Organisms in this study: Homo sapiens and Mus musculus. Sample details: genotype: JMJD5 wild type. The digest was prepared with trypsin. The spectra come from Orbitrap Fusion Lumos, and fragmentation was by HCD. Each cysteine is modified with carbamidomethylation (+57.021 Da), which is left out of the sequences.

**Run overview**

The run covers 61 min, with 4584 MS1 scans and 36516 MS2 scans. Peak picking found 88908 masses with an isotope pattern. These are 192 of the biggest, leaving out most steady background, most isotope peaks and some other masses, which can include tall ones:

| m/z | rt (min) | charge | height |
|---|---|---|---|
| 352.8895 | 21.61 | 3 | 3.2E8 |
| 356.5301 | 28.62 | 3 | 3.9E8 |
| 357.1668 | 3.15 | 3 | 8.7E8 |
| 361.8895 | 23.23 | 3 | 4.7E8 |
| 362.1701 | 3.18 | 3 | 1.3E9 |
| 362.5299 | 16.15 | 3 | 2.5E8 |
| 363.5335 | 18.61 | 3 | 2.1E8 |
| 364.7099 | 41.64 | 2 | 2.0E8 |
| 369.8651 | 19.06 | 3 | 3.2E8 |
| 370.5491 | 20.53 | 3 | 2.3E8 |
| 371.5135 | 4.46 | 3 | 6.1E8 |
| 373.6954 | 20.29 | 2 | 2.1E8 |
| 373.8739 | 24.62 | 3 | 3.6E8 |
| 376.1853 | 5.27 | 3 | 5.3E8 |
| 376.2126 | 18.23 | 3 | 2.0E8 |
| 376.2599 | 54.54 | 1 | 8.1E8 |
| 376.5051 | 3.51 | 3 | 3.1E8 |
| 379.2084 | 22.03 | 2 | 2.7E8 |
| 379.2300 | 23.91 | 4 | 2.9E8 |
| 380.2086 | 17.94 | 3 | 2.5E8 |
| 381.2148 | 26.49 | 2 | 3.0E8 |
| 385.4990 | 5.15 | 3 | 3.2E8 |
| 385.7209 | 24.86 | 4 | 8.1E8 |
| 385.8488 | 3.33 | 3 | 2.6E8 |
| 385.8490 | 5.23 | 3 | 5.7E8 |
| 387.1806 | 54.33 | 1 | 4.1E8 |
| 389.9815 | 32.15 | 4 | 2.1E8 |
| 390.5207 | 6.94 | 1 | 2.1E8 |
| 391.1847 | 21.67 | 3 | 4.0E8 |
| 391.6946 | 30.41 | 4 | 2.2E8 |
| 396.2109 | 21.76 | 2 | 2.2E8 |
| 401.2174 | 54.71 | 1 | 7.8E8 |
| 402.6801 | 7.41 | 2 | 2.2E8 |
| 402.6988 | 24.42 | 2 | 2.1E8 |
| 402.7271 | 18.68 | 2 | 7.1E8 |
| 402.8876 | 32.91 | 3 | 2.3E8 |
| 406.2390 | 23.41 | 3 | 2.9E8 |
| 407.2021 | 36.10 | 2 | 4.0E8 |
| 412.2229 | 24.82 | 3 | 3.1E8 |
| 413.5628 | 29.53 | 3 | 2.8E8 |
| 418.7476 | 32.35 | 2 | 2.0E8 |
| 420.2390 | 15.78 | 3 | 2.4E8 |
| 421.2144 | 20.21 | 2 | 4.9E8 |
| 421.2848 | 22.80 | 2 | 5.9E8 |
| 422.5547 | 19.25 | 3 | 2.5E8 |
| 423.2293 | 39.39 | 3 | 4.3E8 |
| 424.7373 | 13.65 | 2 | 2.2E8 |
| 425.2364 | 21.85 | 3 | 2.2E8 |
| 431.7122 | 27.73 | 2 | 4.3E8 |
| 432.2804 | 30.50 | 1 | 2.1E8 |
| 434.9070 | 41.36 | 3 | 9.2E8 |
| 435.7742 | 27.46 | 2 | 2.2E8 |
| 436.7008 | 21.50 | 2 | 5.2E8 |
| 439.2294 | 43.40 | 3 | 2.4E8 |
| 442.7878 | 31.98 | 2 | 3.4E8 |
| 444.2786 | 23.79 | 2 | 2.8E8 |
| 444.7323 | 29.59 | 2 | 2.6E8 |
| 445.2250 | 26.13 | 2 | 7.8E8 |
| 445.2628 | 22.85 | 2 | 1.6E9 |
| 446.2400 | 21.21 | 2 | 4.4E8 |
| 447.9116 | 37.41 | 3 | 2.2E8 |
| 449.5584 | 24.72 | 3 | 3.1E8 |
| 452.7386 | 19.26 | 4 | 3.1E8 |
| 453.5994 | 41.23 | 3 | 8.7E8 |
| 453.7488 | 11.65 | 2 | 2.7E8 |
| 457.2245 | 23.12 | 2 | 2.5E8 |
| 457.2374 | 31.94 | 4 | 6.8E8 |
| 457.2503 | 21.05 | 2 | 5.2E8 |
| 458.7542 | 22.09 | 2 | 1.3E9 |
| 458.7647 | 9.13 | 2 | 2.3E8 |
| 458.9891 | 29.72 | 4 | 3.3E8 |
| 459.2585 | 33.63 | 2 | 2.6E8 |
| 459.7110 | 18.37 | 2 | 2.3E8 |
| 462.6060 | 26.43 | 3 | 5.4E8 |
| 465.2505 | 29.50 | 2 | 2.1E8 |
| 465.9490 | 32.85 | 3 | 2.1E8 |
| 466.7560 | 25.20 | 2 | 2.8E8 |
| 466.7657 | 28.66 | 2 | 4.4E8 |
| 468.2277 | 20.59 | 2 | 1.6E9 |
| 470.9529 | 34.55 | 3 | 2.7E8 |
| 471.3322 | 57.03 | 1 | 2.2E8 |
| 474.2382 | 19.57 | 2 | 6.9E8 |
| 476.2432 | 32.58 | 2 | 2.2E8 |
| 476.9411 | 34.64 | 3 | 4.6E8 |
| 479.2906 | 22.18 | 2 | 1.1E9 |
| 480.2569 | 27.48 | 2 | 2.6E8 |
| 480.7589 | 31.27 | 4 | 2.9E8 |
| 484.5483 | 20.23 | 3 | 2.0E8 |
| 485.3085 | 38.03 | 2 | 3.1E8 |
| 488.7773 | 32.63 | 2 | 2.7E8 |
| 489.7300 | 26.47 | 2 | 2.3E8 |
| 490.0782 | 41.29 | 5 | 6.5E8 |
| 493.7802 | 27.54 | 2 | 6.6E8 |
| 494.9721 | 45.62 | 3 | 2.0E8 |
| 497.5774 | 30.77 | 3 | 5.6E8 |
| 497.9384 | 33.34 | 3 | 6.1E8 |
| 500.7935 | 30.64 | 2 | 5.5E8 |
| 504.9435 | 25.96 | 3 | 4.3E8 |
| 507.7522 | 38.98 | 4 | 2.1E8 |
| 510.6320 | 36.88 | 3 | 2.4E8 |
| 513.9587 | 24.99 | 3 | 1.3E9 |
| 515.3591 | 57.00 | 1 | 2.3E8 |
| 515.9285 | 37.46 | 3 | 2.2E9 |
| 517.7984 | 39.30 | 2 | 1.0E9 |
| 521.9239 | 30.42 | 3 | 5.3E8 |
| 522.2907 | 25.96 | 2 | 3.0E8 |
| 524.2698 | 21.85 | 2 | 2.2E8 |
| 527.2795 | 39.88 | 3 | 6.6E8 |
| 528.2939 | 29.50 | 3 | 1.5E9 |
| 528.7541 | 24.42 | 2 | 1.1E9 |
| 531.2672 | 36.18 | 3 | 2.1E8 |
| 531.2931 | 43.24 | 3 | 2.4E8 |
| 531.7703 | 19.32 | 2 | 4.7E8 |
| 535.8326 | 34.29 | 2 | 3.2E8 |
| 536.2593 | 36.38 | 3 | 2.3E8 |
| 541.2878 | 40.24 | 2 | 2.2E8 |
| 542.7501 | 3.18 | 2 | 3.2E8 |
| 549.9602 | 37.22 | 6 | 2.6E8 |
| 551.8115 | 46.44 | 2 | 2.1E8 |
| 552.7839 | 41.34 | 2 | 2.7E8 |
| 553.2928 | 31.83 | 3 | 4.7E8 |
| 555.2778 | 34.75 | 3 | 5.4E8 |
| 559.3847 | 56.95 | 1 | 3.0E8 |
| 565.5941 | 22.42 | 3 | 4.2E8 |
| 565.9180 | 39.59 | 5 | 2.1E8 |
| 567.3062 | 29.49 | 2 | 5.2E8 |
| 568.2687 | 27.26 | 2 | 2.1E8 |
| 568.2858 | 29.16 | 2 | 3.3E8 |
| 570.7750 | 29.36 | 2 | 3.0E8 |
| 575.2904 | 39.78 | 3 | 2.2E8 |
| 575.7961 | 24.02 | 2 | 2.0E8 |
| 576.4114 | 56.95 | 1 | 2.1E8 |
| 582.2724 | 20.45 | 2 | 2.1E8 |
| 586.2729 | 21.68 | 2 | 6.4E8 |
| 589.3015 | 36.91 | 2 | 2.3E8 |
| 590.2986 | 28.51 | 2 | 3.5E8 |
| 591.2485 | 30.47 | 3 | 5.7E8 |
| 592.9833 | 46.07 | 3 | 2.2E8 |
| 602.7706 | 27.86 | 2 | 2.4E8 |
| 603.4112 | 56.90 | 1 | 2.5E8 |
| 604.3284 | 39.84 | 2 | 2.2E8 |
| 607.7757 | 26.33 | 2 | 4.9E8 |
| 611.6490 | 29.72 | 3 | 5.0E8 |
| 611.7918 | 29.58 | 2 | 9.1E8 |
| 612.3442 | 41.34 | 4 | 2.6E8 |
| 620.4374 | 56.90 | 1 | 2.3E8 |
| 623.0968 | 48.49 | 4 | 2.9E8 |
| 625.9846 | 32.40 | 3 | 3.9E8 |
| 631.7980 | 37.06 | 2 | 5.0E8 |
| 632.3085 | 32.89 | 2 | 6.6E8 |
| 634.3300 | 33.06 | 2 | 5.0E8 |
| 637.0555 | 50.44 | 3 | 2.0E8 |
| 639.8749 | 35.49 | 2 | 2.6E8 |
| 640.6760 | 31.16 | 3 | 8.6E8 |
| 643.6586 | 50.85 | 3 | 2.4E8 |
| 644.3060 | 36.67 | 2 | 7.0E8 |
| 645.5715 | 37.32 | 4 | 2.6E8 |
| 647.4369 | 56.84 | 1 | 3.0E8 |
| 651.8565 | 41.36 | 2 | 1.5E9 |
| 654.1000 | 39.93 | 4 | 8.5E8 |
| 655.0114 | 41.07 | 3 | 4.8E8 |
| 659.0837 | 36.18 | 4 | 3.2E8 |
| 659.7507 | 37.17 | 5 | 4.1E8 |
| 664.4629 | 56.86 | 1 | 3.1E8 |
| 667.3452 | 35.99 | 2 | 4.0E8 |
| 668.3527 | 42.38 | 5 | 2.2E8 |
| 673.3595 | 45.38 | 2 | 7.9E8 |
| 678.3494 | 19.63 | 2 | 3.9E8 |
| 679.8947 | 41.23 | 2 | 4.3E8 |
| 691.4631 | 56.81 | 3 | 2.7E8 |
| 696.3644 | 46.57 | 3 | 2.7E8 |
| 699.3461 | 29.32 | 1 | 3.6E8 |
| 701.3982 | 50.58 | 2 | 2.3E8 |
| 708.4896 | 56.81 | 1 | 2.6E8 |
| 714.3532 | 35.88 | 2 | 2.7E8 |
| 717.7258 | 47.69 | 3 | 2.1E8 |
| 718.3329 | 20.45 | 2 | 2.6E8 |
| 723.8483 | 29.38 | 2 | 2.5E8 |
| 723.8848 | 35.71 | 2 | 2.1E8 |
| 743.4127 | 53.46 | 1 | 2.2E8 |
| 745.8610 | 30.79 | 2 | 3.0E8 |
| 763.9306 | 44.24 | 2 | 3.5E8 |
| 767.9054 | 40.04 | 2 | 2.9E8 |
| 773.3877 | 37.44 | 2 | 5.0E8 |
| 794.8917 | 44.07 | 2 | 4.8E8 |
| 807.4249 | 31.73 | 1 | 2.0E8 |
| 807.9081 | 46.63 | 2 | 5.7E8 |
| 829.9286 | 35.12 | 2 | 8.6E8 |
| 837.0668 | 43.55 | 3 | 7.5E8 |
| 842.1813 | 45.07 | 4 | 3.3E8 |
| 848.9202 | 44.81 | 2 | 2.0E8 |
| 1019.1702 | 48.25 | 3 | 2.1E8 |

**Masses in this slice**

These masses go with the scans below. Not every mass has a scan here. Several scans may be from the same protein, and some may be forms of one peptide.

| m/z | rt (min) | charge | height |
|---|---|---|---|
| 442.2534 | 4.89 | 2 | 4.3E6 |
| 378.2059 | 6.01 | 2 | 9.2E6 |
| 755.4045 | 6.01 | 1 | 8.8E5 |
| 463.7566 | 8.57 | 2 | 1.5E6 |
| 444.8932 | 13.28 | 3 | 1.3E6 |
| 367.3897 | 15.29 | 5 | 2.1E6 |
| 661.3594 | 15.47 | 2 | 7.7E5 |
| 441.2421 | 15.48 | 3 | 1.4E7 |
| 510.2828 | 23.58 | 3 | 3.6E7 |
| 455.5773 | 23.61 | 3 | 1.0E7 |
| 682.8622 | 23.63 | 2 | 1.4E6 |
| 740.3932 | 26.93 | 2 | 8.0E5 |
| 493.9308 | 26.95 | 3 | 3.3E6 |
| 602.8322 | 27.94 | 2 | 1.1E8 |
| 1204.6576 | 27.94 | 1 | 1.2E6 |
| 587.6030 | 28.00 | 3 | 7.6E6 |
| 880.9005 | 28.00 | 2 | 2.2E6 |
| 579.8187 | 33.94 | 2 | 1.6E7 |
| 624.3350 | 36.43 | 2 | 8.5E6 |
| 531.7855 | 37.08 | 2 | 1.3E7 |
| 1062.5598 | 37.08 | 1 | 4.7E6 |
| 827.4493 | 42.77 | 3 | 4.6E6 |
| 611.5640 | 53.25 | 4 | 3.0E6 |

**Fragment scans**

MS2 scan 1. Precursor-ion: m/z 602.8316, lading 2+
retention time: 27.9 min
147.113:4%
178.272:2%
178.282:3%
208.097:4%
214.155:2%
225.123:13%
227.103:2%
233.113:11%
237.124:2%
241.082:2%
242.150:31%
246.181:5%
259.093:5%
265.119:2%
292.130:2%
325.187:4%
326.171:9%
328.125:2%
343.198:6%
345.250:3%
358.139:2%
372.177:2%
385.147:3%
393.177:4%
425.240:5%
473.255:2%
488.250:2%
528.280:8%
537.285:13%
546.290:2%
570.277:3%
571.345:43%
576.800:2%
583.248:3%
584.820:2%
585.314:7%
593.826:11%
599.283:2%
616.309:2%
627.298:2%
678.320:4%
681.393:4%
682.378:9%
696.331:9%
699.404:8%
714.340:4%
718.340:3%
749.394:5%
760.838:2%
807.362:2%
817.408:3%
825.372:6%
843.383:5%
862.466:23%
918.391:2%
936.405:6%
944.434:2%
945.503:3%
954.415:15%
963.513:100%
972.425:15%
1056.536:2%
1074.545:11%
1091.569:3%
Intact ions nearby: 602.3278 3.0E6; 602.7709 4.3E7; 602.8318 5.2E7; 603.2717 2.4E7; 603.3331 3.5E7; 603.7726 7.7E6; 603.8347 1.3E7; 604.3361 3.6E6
Plausible peptides:
1) LQTYQPEVVK (confidence 99%)
Source protein: Nuclear receptor corepressor 1 (NCOR1, O75376)
Explained peaks: 147.113 is y1, 246.181 is y2, 345.250 is y3, 571.345 is y5, 699.404 is y6, 862.466 is y7, 963.513 is y8, 1091.569 is y9, 546.290 is y9++, 242.150 is b2, 343.198 is b3, 681.393 is y6-H2O, 682.378 is y6-NH3, 945.503 is y8-H2O, 473.255 is y8-H2O++, 1074.545 is y9-NH3, 537.285 is y9-H2O++, 225.123 is b2-NH3, 325.187 is b3-H2O, 326.171 is b3-NH3, 488.250 is b4-H2O, 616.309 is b5-H2O, 714.340 is b6-NH3, 843.383 is b7-NH3, 214.155 is a2, 593.826 is precursor-H2O++, 227.103 is internal-PE, 237.124 is internal-TY-CO, 265.119 is internal-TY, 292.130 is internal-YQ, 393.177 is internal-QTY, 425.240 is internal-PEVV

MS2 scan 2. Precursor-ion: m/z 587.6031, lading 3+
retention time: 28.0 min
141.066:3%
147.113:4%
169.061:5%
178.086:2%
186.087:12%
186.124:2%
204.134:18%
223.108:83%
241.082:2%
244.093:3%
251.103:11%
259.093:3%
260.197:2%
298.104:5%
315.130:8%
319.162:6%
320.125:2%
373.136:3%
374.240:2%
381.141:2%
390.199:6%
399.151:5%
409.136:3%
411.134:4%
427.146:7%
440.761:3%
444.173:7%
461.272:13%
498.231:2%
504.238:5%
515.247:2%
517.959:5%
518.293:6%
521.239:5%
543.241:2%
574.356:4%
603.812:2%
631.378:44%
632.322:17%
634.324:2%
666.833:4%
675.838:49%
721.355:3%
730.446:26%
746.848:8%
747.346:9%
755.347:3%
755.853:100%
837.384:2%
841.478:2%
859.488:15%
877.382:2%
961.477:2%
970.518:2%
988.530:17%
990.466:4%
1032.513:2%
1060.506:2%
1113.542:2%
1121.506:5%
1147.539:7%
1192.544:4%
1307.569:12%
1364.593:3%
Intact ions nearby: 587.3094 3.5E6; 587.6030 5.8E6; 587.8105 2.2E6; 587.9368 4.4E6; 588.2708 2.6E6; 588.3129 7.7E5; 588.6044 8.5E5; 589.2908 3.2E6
Plausible peptides:
1) SYCSGTERVSLMADGK (confidence 99%)
Source protein: E3 ubiquitin-protein ligase ZFP91 (ZFP91, Q96JP5)
Explained peaks: 147.113 is y1, 204.134 is y2, 319.162 is y3, 390.199 is y4, 521.239 is y5, 634.324 is y6, 721.355 is y7, 603.812 is y11++, 632.322 is y12++, 675.838 is y13++, 755.853 is y14++, 504.238 is y14+++, 837.384 is y15++, 251.103 is b2, 411.134 is b3, 186.124 is y2-H2O, 666.833 is y13-H2O++, 746.848 is y14-H2O++, 747.346 is y14-NH3++, 223.108 is a2, 244.093 is internal-ADG
Further peaks fit a co-eluting peptide: ANEEVGISNLK [z=2] - 186.087 is b2, 260.197 is y2, 315.130 is b3, 374.240 is y3, 444.173 is b4, 461.272 is y4, 543.241 is b5, 574.356 is y5, 631.378 is y6, 730.446 is y7, 859.488 is y8, 988.530 is y9

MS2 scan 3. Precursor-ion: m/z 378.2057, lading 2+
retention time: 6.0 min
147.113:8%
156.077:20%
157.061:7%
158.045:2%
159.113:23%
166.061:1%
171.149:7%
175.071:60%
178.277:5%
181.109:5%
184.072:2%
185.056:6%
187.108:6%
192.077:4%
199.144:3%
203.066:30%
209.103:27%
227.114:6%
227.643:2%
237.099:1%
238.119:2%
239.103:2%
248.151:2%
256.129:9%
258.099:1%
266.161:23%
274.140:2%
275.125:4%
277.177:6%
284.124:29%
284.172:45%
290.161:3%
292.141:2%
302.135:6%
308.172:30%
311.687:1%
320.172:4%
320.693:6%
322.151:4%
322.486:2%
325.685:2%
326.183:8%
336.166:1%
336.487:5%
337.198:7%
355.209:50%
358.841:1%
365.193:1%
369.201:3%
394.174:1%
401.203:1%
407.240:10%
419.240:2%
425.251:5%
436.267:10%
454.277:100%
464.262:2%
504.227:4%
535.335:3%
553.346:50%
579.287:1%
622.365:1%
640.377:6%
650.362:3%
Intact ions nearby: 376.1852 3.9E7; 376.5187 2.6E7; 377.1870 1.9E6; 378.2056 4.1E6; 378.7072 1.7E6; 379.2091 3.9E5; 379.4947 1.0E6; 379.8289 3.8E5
Plausible peptides:
1) DSVVAHK (confidence 99%)
Source protein: E3 ubiquitin-protein ligase ZFP91 (ZFP91, Q96JP5)
Explained peaks: 147.113 is y1, 284.172 is y2, 355.209 is y3, 454.277 is y4, 227.643 is y4++, 553.346 is y5, 277.177 is y5++, 640.377 is y6, 320.693 is y6++, 203.066 is b2, 302.135 is b3, 401.203 is b4, 266.161 is y2-H2O, 337.198 is y3-H2O, 436.267 is y4-H2O, 622.365 is y6-H2O, 311.687 is y6-H2O++, 185.056 is b2-H2O, 284.124 is b3-H2O, 175.071 is a2, 274.140 is a3, 369.201 is precursor-H2O++, 159.113 is internal-SV-CO, 171.149 is internal-VV-CO, 181.109 is internal-AH-CO, 187.108 is internal-SV, 199.144 is internal-VV, 209.103 is internal-AH, 308.172 is internal-VAH, 407.240 is internal-VVAH

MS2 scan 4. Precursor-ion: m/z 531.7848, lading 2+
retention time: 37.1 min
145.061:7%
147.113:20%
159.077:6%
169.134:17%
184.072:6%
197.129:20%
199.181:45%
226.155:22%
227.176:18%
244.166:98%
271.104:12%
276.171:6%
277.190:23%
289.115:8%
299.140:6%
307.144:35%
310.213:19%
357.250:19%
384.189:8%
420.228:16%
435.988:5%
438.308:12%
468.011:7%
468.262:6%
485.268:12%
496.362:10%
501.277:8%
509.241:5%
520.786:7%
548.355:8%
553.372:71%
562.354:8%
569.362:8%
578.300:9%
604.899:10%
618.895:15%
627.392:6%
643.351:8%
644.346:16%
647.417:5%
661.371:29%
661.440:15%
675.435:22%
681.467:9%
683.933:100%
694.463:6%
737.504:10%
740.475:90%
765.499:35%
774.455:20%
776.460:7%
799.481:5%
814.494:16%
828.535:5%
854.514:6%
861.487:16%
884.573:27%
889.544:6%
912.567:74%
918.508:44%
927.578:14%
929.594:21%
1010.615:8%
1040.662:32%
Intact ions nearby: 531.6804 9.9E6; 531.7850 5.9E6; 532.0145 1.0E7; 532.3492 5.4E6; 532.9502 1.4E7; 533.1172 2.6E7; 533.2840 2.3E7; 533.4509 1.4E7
Plausible peptides:
1) (+43.01)-TGSLQLICK (confidence 85%)
2) something unlisted (confidence 15%)
Source protein: E3 ubiquitin-protein ligase ZFP91 (ZFP91, Q96JP5)
Explained peaks: 147.113 is y1, 307.144 is y2, 420.228 is y3, 661.371 is y5, 774.455 is y6, 861.487 is y7, 918.508 is y8, 145.061 is b1, 289.115 is b3, 644.346 is y5-NH3, 184.072 is b2-H2O, 271.104 is b3-H2O, 384.189 is b4-H2O

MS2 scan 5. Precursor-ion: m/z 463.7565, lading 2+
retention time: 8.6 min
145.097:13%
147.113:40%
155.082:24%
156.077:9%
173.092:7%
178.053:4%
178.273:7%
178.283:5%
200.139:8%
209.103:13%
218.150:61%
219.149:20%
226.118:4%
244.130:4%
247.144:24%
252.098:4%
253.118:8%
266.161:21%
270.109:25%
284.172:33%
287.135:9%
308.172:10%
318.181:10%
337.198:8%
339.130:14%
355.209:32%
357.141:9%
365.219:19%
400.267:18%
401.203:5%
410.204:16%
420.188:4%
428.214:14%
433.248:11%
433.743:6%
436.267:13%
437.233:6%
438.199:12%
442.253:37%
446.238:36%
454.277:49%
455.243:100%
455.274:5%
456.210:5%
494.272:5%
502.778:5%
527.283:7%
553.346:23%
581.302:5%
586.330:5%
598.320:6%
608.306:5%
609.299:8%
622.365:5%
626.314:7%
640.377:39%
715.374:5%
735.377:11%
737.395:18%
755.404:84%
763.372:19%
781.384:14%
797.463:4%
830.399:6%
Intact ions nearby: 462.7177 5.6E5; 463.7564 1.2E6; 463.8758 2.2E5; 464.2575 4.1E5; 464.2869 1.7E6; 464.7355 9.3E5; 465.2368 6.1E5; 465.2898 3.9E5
Compared with scan 3, the neutral mass is about 171.10 Da heavier. Shared peaks include that scan's y1, y2, y3, y4, y5 and y6.
Plausible peptides:
1) (+43.01)-KDSVVAHK (confidence 90%)
Source protein: E3 ubiquitin-protein ligase ZFP91 (ZFP91, Q96JP5)
Explained peaks: 147.113 is y1, 284.172 is y2, 355.209 is y3, 454.277 is y4, 553.346 is y5, 640.377 is y6, 755.404 is y7, 287.135 is b2, 266.161 is y2-H2O, 337.198 is y3-H2O, 436.267 is y4-H2O, 622.365 is y6-H2O, 737.395 is y7-H2O, 270.109 is b2-NH3, 357.141 is b3-NH3, 456.210 is b4-NH3, 626.314 is b6-NH3, 763.372 is b7-NH3, 455.243 is precursor-NH3++, 209.103 is internal-AH, 308.172 is internal-VAH, 401.203 is internal-DSVV

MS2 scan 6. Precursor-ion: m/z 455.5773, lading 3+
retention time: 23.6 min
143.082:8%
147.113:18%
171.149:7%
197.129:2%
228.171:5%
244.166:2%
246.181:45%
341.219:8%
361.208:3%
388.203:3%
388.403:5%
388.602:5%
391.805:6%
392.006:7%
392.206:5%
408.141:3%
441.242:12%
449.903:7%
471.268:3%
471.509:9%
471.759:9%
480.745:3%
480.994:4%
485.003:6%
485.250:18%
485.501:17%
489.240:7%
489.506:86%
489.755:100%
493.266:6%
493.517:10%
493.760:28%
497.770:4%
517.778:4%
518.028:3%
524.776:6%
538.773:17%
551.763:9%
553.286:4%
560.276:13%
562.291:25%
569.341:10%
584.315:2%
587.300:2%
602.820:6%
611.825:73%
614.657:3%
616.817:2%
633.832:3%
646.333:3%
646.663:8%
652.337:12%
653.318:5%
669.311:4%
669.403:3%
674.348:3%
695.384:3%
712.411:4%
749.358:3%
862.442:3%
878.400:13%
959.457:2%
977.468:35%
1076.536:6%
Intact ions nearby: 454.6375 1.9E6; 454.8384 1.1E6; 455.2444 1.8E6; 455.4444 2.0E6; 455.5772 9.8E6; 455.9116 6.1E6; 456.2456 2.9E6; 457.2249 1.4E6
Plausible peptides:
1) (+43.01)-VVERGKYEDVK (confidence 85%)
2) something unlisted (confidence 15%)
Source protein: Nuclear receptor corepressor 1 (NCOR1, O75376)
Explained peaks: 147.113 is y1, 246.181 is y2, 361.208 is y3, 653.318 is y5, 497.770 is y8++, 562.291 is y9++, 611.825 is y10++, 143.082 is b1, 584.315 is b5, 712.411 is b6, 560.276 is b9++, 228.171 is y2-H2O, 553.286 is y9-H2O++, 602.820 is y10-H2O++, 695.384 is b6-NH3, 493.760 is b8-H2O++, 551.763 is b9-NH3++, 449.903 is precursor-NH3+++, 408.141 is internal-YED, 471.268 is internal-ERGK

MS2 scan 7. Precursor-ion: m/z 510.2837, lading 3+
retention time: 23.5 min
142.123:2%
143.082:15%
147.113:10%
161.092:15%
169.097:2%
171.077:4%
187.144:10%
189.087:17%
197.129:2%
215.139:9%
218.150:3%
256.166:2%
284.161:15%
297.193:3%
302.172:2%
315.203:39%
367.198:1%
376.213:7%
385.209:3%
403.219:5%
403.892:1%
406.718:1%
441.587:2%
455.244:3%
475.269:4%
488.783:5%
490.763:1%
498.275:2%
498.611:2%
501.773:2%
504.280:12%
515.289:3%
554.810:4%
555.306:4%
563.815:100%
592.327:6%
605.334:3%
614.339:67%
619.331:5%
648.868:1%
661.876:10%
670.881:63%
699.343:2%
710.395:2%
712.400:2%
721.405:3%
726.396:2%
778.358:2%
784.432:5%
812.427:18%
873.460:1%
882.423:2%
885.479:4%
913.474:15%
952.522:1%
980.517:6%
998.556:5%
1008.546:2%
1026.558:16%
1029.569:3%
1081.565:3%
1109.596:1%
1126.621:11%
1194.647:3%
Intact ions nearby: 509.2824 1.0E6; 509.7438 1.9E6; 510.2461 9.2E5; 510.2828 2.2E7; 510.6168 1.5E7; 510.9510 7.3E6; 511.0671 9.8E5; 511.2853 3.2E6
Plausible peptides:
1) STLTPTQRESIPAK (confidence 99%)
Source protein: Nuclear receptor corepressor 1 (NCOR1, O75376)
Explained peaks: 147.113 is y1, 218.150 is y2, 315.203 is y3, 1029.569 is y9, 515.289 is y9++, 1126.621 is y10, 563.815 is y10++, 614.339 is y11++, 670.881 is y12++, 721.405 is y13++, 189.087 is b2, 302.172 is b3, 403.219 is b4, 885.479 is b8, 297.193 is y3-H2O, 1109.596 is y10-NH3, 554.810 is y10-H2O++, 555.306 is y10-NH3++, 605.334 is y11-H2O++, 661.876 is y12-H2O++, 712.400 is y13-H2O++, 171.077 is b2-H2O, 284.161 is b3-H2O, 385.209 is b4-H2O, 161.092 is a2, 504.280 is precursor-H2O+++, 169.097 is internal-PA, 187.144 is internal-TL-CO, 197.129 is internal-TL-H2O, 215.139 is internal-TL, 699.343 is internal-PTQRES

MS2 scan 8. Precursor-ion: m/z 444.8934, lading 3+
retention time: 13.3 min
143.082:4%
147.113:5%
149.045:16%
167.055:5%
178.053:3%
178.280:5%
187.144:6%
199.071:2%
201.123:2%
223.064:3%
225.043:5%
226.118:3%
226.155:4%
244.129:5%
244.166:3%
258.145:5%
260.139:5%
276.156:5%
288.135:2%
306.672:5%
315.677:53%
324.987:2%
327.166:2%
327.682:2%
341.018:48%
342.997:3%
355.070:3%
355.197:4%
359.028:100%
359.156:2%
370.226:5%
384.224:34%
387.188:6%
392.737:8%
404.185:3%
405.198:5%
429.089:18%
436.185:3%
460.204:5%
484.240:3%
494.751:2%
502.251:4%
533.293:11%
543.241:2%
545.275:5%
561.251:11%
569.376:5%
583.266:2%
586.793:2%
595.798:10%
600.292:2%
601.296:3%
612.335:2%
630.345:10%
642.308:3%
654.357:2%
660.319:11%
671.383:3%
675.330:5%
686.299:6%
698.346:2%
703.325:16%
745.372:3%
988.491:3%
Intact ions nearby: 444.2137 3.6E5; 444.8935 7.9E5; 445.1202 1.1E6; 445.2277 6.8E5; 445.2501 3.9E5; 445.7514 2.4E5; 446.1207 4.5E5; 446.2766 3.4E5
Plausible peptides:
1) (+43.01)-VTTDKDPKEEK (confidence 85%)
2) something unlisted (confidence 15%)
Source protein: E3 ubiquitin-protein ligase ZFP91 (ZFP91, Q96JP5)
Explained peaks: 147.113 is y1, 276.156 is y2, 405.198 is y3, 533.293 is y4, 630.345 is y5, 315.677 is y5++, 745.372 is y6, 988.491 is y8, 494.751 is y8++, 545.275 is y9++, 595.798 is y10++, 143.082 is b1, 244.129 is b2, 460.204 is b4, 703.325 is b6, 258.145 is y2-H2O, 387.188 is y3-H2O, 612.335 is y5-H2O, 306.672 is y5-H2O++, 586.793 is y10-H2O++, 226.118 is b2-H2O, 327.166 is b3-H2O, 686.299 is b6-NH3, 675.330 is a6, 355.197 is internal-PKE, 359.156 is internal-DKD, 484.240 is internal-PKEE

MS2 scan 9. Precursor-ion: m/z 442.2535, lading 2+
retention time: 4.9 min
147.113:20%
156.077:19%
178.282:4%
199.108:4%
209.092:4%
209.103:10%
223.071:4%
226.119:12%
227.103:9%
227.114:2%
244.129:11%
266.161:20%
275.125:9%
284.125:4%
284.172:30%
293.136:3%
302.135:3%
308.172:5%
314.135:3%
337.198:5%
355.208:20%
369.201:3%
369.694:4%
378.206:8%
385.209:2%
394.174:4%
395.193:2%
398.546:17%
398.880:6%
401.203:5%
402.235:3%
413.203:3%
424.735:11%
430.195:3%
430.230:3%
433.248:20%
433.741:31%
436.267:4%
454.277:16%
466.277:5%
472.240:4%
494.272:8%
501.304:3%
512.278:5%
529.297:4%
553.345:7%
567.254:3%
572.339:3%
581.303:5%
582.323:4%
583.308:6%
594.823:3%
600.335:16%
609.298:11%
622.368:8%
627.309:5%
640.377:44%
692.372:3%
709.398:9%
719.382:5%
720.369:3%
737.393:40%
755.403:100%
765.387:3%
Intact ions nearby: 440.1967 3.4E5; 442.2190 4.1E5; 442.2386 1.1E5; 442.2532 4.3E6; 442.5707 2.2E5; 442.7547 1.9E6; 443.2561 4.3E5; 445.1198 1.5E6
Against scan 5, this peptide measures about 43.01 Da lighter. Recurring here: scan 5's y1, y2, y3, y4, y5, y6 and y7. Moved by the same mass: that scan's b2 to 244.129.
Plausible peptides:
1) KDSVVAHK (confidence 99%)
Source protein: E3 ubiquitin-protein ligase ZFP91 (ZFP91, Q96JP5)
Explained peaks: 147.113 is y1, 284.172 is y2, 355.208 is y3, 454.277 is y4, 553.345 is y5, 640.377 is y6, 755.403 is y7, 378.206 is y7++, 244.129 is b2, 430.230 is b4, 529.297 is b5, 600.335 is b6, 737.393 is b7, 369.201 is b7++, 266.161 is y2-H2O, 337.198 is y3-H2O, 436.267 is y4-H2O, 622.368 is y6-H2O, 369.694 is y7-NH3++, 226.119 is b2-H2O, 227.103 is b2-NH3, 314.135 is b3-NH3, 413.203 is b4-NH3, 582.323 is b6-H2O, 583.308 is b6-NH3, 719.382 is b7-H2O, 720.369 is b7-NH3, 402.235 is a4, 501.304 is a5, 572.339 is a6, 709.398 is a7, 433.248 is precursor-H2O++, 433.741 is precursor-NH3++, 209.103 is internal-AH, 284.125 is internal-DSV-H2O, 302.135 is internal-DSV, 308.172 is internal-VAH, 401.203 is internal-DSVV

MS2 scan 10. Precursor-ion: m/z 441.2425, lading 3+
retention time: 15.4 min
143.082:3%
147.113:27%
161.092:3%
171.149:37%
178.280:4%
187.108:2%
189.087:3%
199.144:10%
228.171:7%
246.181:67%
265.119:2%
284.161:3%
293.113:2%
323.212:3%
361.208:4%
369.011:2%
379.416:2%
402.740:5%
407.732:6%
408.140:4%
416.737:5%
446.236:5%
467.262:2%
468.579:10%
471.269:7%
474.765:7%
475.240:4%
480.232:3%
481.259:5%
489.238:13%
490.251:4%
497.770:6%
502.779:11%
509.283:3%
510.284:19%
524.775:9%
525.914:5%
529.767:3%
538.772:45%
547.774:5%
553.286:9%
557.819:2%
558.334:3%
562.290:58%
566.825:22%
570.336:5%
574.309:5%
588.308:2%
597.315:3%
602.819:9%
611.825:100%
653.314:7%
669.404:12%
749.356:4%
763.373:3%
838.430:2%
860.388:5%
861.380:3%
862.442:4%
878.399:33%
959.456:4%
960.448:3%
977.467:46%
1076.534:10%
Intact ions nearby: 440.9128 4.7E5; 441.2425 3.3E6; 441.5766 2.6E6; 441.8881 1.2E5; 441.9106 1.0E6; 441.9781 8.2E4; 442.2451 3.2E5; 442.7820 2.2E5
Compared with scan 6, this peptide measures about 43.00 Da lighter. The peaks in common include that scan's y1, y2, y3, y5, y8++, y9++ and y10++. Moved by the same mass, divided by the ion's charge: that scan's b6 to 669.404, b9++ to 538.772.
Plausible peptides:
1) VVERGKYEDVK (confidence 99%)
Source protein: Nuclear receptor corepressor 1 (NCOR1, O75376)
Explained peaks: 147.113 is y1, 246.181 is y2, 361.208 is y3, 490.251 is y4, 653.314 is y5, 838.430 is y7, 497.770 is y8++, 562.290 is y9++, 611.825 is y10++, 199.144 is b2, 669.404 is b6, 416.737 is b7++, 481.259 is b8++, 1076.534 is b9, 538.772 is b9++, 588.308 is b10++, 228.171 is y2-H2O, 553.286 is y9-H2O++, 602.819 is y10-H2O++, 467.262 is b4-NH3, 407.732 is b7-H2O++, 529.767 is b9-H2O++, 171.149 is a2, 265.119 is internal-YE-CO, 293.113 is internal-YE, 408.140 is internal-YED, 471.269 is internal-ERGK

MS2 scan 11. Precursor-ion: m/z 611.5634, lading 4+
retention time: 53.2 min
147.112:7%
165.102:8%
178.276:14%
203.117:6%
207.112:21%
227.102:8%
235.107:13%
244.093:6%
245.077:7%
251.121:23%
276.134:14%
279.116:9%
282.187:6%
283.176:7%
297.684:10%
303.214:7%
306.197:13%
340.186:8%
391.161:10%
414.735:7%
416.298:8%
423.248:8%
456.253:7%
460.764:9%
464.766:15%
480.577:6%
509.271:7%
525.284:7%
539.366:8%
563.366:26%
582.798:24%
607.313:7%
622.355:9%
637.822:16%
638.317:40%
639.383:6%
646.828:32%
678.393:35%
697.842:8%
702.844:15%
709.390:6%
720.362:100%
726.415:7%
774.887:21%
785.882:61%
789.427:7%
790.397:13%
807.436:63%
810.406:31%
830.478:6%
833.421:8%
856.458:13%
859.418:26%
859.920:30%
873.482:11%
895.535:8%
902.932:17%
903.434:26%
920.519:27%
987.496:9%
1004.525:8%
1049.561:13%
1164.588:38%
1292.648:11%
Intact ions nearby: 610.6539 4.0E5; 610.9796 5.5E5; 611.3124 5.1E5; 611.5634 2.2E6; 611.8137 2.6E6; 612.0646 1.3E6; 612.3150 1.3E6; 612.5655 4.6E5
Plausible peptides: unidentified

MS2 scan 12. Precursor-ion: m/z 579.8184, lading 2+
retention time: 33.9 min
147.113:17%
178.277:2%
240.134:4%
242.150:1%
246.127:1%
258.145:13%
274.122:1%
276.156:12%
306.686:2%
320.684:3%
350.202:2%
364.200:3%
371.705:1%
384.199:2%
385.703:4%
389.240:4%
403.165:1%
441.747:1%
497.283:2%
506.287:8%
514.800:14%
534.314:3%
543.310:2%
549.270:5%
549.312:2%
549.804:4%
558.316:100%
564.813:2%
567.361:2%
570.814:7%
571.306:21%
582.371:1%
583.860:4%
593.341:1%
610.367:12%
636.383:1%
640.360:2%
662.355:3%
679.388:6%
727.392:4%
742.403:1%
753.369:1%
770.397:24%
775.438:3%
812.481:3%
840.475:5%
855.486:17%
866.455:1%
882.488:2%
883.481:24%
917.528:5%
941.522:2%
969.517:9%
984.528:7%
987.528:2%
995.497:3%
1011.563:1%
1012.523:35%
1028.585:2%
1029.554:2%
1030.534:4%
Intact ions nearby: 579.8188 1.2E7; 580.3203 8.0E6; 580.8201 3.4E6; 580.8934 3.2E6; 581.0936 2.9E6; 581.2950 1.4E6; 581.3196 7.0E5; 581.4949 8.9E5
Plausible peptides:
1) (+43.01)-SPRLLCIEK (confidence 90%)
Source protein: E3 ubiquitin-protein ligase ZFP91 (ZFP91, Q96JP5)
Explained peaks: 147.113 is y1, 276.156 is y2, 389.240 is y3, 549.270 is y4, 662.355 is y5, 775.438 is y6, 1028.585 is y8, 514.800 is y8++, 384.199 is b3, 497.283 is b4, 610.367 is b5, 770.397 is b6, 385.703 is b6++, 883.481 is b7, 1012.523 is b8, 258.145 is y2-H2O, 1011.563 is y8-NH3, 506.287 is y8-NH3++, 593.341 is b5-NH3, 753.369 is b6-NH3, 866.455 is b7-NH3, 995.497 is b8-NH3, 582.371 is a5, 742.403 is a6, 855.486 is a7, 984.528 is a8, 570.814 is precursor-H2O++, 571.306 is precursor-NH3++, 246.127 is internal-LC-CO, 274.122 is internal-LC, 403.165 is internal-CIE, 543.310 is internal-RLLC, 640.360 is internal-PRLLC

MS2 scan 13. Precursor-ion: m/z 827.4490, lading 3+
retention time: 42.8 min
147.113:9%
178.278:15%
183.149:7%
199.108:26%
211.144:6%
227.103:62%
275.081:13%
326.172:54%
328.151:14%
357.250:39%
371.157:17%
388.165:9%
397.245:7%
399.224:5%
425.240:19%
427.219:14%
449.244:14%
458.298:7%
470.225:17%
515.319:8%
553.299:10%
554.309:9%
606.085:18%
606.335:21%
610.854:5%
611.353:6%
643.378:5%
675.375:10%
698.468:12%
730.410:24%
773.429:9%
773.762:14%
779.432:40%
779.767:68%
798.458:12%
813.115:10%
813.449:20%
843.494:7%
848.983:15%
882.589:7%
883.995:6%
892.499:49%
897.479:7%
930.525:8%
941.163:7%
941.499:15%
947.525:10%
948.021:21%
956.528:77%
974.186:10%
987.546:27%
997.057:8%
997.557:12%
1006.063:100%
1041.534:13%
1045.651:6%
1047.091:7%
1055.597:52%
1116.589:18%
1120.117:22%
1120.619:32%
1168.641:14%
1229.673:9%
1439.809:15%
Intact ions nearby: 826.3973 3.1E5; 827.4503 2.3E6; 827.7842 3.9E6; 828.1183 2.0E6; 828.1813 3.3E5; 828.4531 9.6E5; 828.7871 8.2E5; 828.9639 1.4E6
Plausible peptides:
1) (+43.01)-TPEVVQSTRPIIEGSISQGTPIK (confidence 85%)
2) something unlisted (confidence 15%)
Source protein: Nuclear receptor corepressor 1 (NCOR1, O75376)
Explained peaks: 147.113 is y1, 357.250 is y3, 458.298 is y4, 515.319 is y5, 643.378 is y6, 730.410 is y7, 843.494 is y8, 930.525 is y9, 987.546 is y10, 1116.589 is y11, 1229.673 is y12, 1439.809 is y14, 798.458 is y15++, 848.983 is y16++, 892.499 is y17++, 956.528 is y18++, 1006.063 is y19++, 1055.597 is y20++, 1120.117 is y21++, 1168.641 is y22++, 779.432 is y22+++, 371.157 is b3, 470.225 is b4, 1041.534 is b9, 606.335 is y12-H2O++, 947.525 is y18-H2O++, 948.021 is y18-NH3++, 997.057 is y19-H2O++, 997.557 is y19-NH3++, 1047.091 is y20-NH3++, 183.149 is internal-PI-CO, 199.108 is internal-TP, 211.144 is internal-PI, 227.103 is internal-PE, 326.172 is internal-PEV, 425.240 is internal-PEVV, 553.299 is internal-PEVVQ, 779.767 is y22+++ M+1, 1120.619 is y21++ M+1

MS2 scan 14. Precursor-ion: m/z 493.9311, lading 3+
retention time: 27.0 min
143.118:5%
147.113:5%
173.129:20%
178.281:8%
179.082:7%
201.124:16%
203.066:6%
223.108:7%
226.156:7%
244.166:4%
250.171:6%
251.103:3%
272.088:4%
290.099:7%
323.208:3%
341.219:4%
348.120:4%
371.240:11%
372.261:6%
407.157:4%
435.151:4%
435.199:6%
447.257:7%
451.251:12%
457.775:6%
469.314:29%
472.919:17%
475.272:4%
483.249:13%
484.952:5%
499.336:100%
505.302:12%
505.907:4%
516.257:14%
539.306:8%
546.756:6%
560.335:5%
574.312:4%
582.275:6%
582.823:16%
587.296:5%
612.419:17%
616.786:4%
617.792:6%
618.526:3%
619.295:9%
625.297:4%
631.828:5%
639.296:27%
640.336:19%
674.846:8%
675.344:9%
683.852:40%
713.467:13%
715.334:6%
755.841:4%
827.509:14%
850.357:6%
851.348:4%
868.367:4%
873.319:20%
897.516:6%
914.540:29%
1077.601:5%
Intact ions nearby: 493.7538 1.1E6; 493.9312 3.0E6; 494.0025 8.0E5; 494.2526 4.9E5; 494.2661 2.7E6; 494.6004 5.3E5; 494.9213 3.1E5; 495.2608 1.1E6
Plausible peptides:
1) LSDSYSNTLPVRK (confidence 99%)
Source protein: BAR/IMD domain-containing adapter protein 2 (BAIAP2, Q9UQB8)
Explained peaks: 147.113 is y1, 499.336 is y4, 250.171 is y4++, 612.419 is y5, 713.467 is y6, 827.509 is y7, 914.540 is y8, 457.775 is y8++, 1077.601 is y9, 539.306 is y9++, 582.823 is y10++, 640.336 is y11++, 683.852 is y12++, 201.124 is b2, 868.367 is b8, 897.516 is y8-NH3, 574.312 is y10-NH3++, 631.828 is y11-NH3++, 674.846 is y12-H2O++, 675.344 is y12-NH3++, 850.357 is b8-H2O, 851.348 is b8-NH3, 173.129 is a2, 203.066 is internal-SD, 223.108 is internal-SY-CO, 251.103 is internal-SY, 272.088 is internal-SDS-H2O, 290.099 is internal-SDS

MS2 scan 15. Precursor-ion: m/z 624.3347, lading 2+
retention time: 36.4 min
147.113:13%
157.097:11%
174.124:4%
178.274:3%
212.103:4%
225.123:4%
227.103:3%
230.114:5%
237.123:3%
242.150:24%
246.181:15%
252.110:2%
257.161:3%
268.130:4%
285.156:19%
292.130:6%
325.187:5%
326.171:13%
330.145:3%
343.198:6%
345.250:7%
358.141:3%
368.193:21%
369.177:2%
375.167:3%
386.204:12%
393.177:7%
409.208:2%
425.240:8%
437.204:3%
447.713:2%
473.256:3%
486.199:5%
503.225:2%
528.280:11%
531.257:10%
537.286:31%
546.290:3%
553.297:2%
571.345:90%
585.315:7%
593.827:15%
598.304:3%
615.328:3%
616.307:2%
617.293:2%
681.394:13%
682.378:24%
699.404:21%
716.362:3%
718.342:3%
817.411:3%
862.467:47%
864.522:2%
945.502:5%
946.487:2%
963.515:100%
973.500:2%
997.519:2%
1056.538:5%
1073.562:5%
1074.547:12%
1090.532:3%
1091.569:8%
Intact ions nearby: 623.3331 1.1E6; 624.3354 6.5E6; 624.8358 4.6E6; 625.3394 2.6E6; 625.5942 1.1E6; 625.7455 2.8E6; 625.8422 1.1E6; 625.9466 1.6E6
Compared with scan 1, the neutral mass is about 43.01 Da heavier. The peaks in common include that scan's y2, y3, y5, y6, y7, y8, y9 and y9++. Shifted by that mass: scan 1's b2 to 285.156, b3 to 386.204.
Plausible peptides:
1) (+43.01)-LQTYQPEVVK (confidence 80%)
2) something unlisted (confidence 20%)
Source protein: Nuclear receptor corepressor 1 (NCOR1, O75376), if the peptide is right
Explained peaks: 147.113 is y1, 246.181 is y2, 345.250 is y3, 571.345 is y5, 699.404 is y6, 862.467 is y7, 963.515 is y8, 1091.569 is y9, 546.290 is y9++, 157.097 is b1, 285.156 is b2, 386.204 is b3, 681.394 is y6-H2O, 682.378 is y6-NH3, 945.502 is y8-H2O, 946.487 is y8-NH3, 473.256 is y8-H2O++, 1073.562 is y9-H2O, 1074.547 is y9-NH3, 537.286 is y9-H2O++, 268.130 is b2-NH3, 368.193 is b3-H2O, 369.177 is b3-NH3, 531.257 is b4-H2O, 257.161 is a2, 615.328 is precursor-H2O++, 212.103 is internal-QT-H2O, 227.103 is internal-PE, 230.114 is internal-QT, 292.130 is internal-YQ, 326.171 is internal-PEV, 375.167 is internal-QTY-H2O, 393.177 is internal-QTY, 425.240 is internal-PEVV

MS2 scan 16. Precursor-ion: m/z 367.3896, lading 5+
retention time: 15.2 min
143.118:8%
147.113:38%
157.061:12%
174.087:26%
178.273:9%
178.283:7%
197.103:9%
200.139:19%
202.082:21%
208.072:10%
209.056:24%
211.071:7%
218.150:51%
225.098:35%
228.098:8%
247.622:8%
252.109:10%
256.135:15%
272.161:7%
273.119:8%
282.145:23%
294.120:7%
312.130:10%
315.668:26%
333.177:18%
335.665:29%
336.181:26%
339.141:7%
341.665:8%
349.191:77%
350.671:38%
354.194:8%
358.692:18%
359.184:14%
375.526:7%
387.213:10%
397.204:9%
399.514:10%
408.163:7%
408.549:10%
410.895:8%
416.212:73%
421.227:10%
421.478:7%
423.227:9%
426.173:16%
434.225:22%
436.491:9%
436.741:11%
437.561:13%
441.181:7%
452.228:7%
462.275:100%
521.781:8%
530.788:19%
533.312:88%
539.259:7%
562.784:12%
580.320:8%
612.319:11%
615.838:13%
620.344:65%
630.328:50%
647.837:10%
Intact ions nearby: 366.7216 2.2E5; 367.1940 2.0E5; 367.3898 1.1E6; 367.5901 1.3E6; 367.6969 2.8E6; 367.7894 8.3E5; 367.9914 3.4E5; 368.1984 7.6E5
Plausible peptides:
1) SSHNLAVHRM(+15.99)IHTGEK (confidence 80%)
2) SSHNLAVH(+15.99)RMIHTGEK (confidence 10%)
3) SSHNLAVHRMIH(+15.99)TGEK (confidence 5%)
Source protein: E3 ubiquitin-protein ligase ZFP91 (ZFP91, Q96JP5)
Explained peaks, taking the likeliest candidate: 147.113 is y1, 333.177 is y3, 434.225 is y4, 562.784 is y9++, 375.526 is y9+++, 612.319 is y10++, 408.549 is y10+++, 647.837 is y11++, 312.130 is b3, 426.173 is b4, 539.259 is b5, 416.212 is y4-H2O, 530.788 is y9-CH4SO++, 580.320 is y10-CH4SO++, 615.838 is y11-CH4SO++, 157.061 is b2-H2O, 294.120 is b3-H2O, 408.163 is b4-H2O, 339.141 is internal-SHN, 452.228 is internal-SHNL

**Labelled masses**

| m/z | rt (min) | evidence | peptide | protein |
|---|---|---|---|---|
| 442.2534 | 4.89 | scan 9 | KDSVVAHK | ZFP91 |
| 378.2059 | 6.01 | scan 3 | DSVVAHK | ZFP91 |
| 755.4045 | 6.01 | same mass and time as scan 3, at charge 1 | DSVVAHK | ZFP91 |
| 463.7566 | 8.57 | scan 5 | (+43.01)-KDSVVAHK | ZFP91 |
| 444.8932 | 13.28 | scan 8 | (+43.01)-VTTDKDPKEEK | ZFP91 |
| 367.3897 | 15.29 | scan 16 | SSHNLAVHRM(+15.99)IHTGEK (site uncertain) | ZFP91 |
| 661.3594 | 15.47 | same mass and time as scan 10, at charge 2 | VVERGKYEDVK | NCOR1 |
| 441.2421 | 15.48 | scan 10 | VVERGKYEDVK | NCOR1 |
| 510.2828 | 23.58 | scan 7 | STLTPTQRESIPAK | NCOR1 |
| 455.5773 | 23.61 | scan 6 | (+43.01)-VVERGKYEDVK | NCOR1 |
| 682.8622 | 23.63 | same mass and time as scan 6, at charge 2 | (+43.01)-VVERGKYEDVK | NCOR1 |
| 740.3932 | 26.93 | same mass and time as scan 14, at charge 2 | LSDSYSNTLPVRK | BAIAP2 |
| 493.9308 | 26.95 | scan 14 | LSDSYSNTLPVRK | BAIAP2 |
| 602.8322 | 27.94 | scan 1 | LQTYQPEVVK | NCOR1 |
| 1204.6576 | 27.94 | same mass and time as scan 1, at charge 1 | LQTYQPEVVK | NCOR1 |
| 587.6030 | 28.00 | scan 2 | SYCSGTERVSLMADGK | ZFP91 |
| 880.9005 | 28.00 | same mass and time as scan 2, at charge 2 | SYCSGTERVSLMADGK | ZFP91 |
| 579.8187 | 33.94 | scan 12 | (+43.01)-SPRLLCIEK | ZFP91 |
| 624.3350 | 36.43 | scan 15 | (+43.01)-LQTYQPEVVK (uncertain) | NCOR1, if the peptide is right |
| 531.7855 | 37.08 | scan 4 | (+43.01)-TGSLQLICK | ZFP91 |
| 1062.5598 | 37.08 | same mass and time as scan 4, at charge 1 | (+43.01)-TGSLQLICK | ZFP91 |
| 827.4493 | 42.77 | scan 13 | (+43.01)-TPEVVQSTRPIIEGSISQGTPIK | NCOR1 |
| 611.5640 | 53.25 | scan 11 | not assigned | - |

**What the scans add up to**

- Scans 1, 6, 7, 10 and 13: 4 peptides of Nuclear receptor corepressor 1 (NCOR1, O75376). These scans cover residues 1367-1389, 1429-1439, 1519-1532 and 1989-1998 of its 2440 residues. Scan 15 may belong here too.
- Scans 2, 3, 4, 5, 8, 9, 12 and 16: 7 peptides of E3 ubiquitin-protein ligase ZFP91 (ZFP91, Q96JP5). These scans cover residues 110-129, 175-183, 383-398, 442-449 and 518-533 of its 570 residues.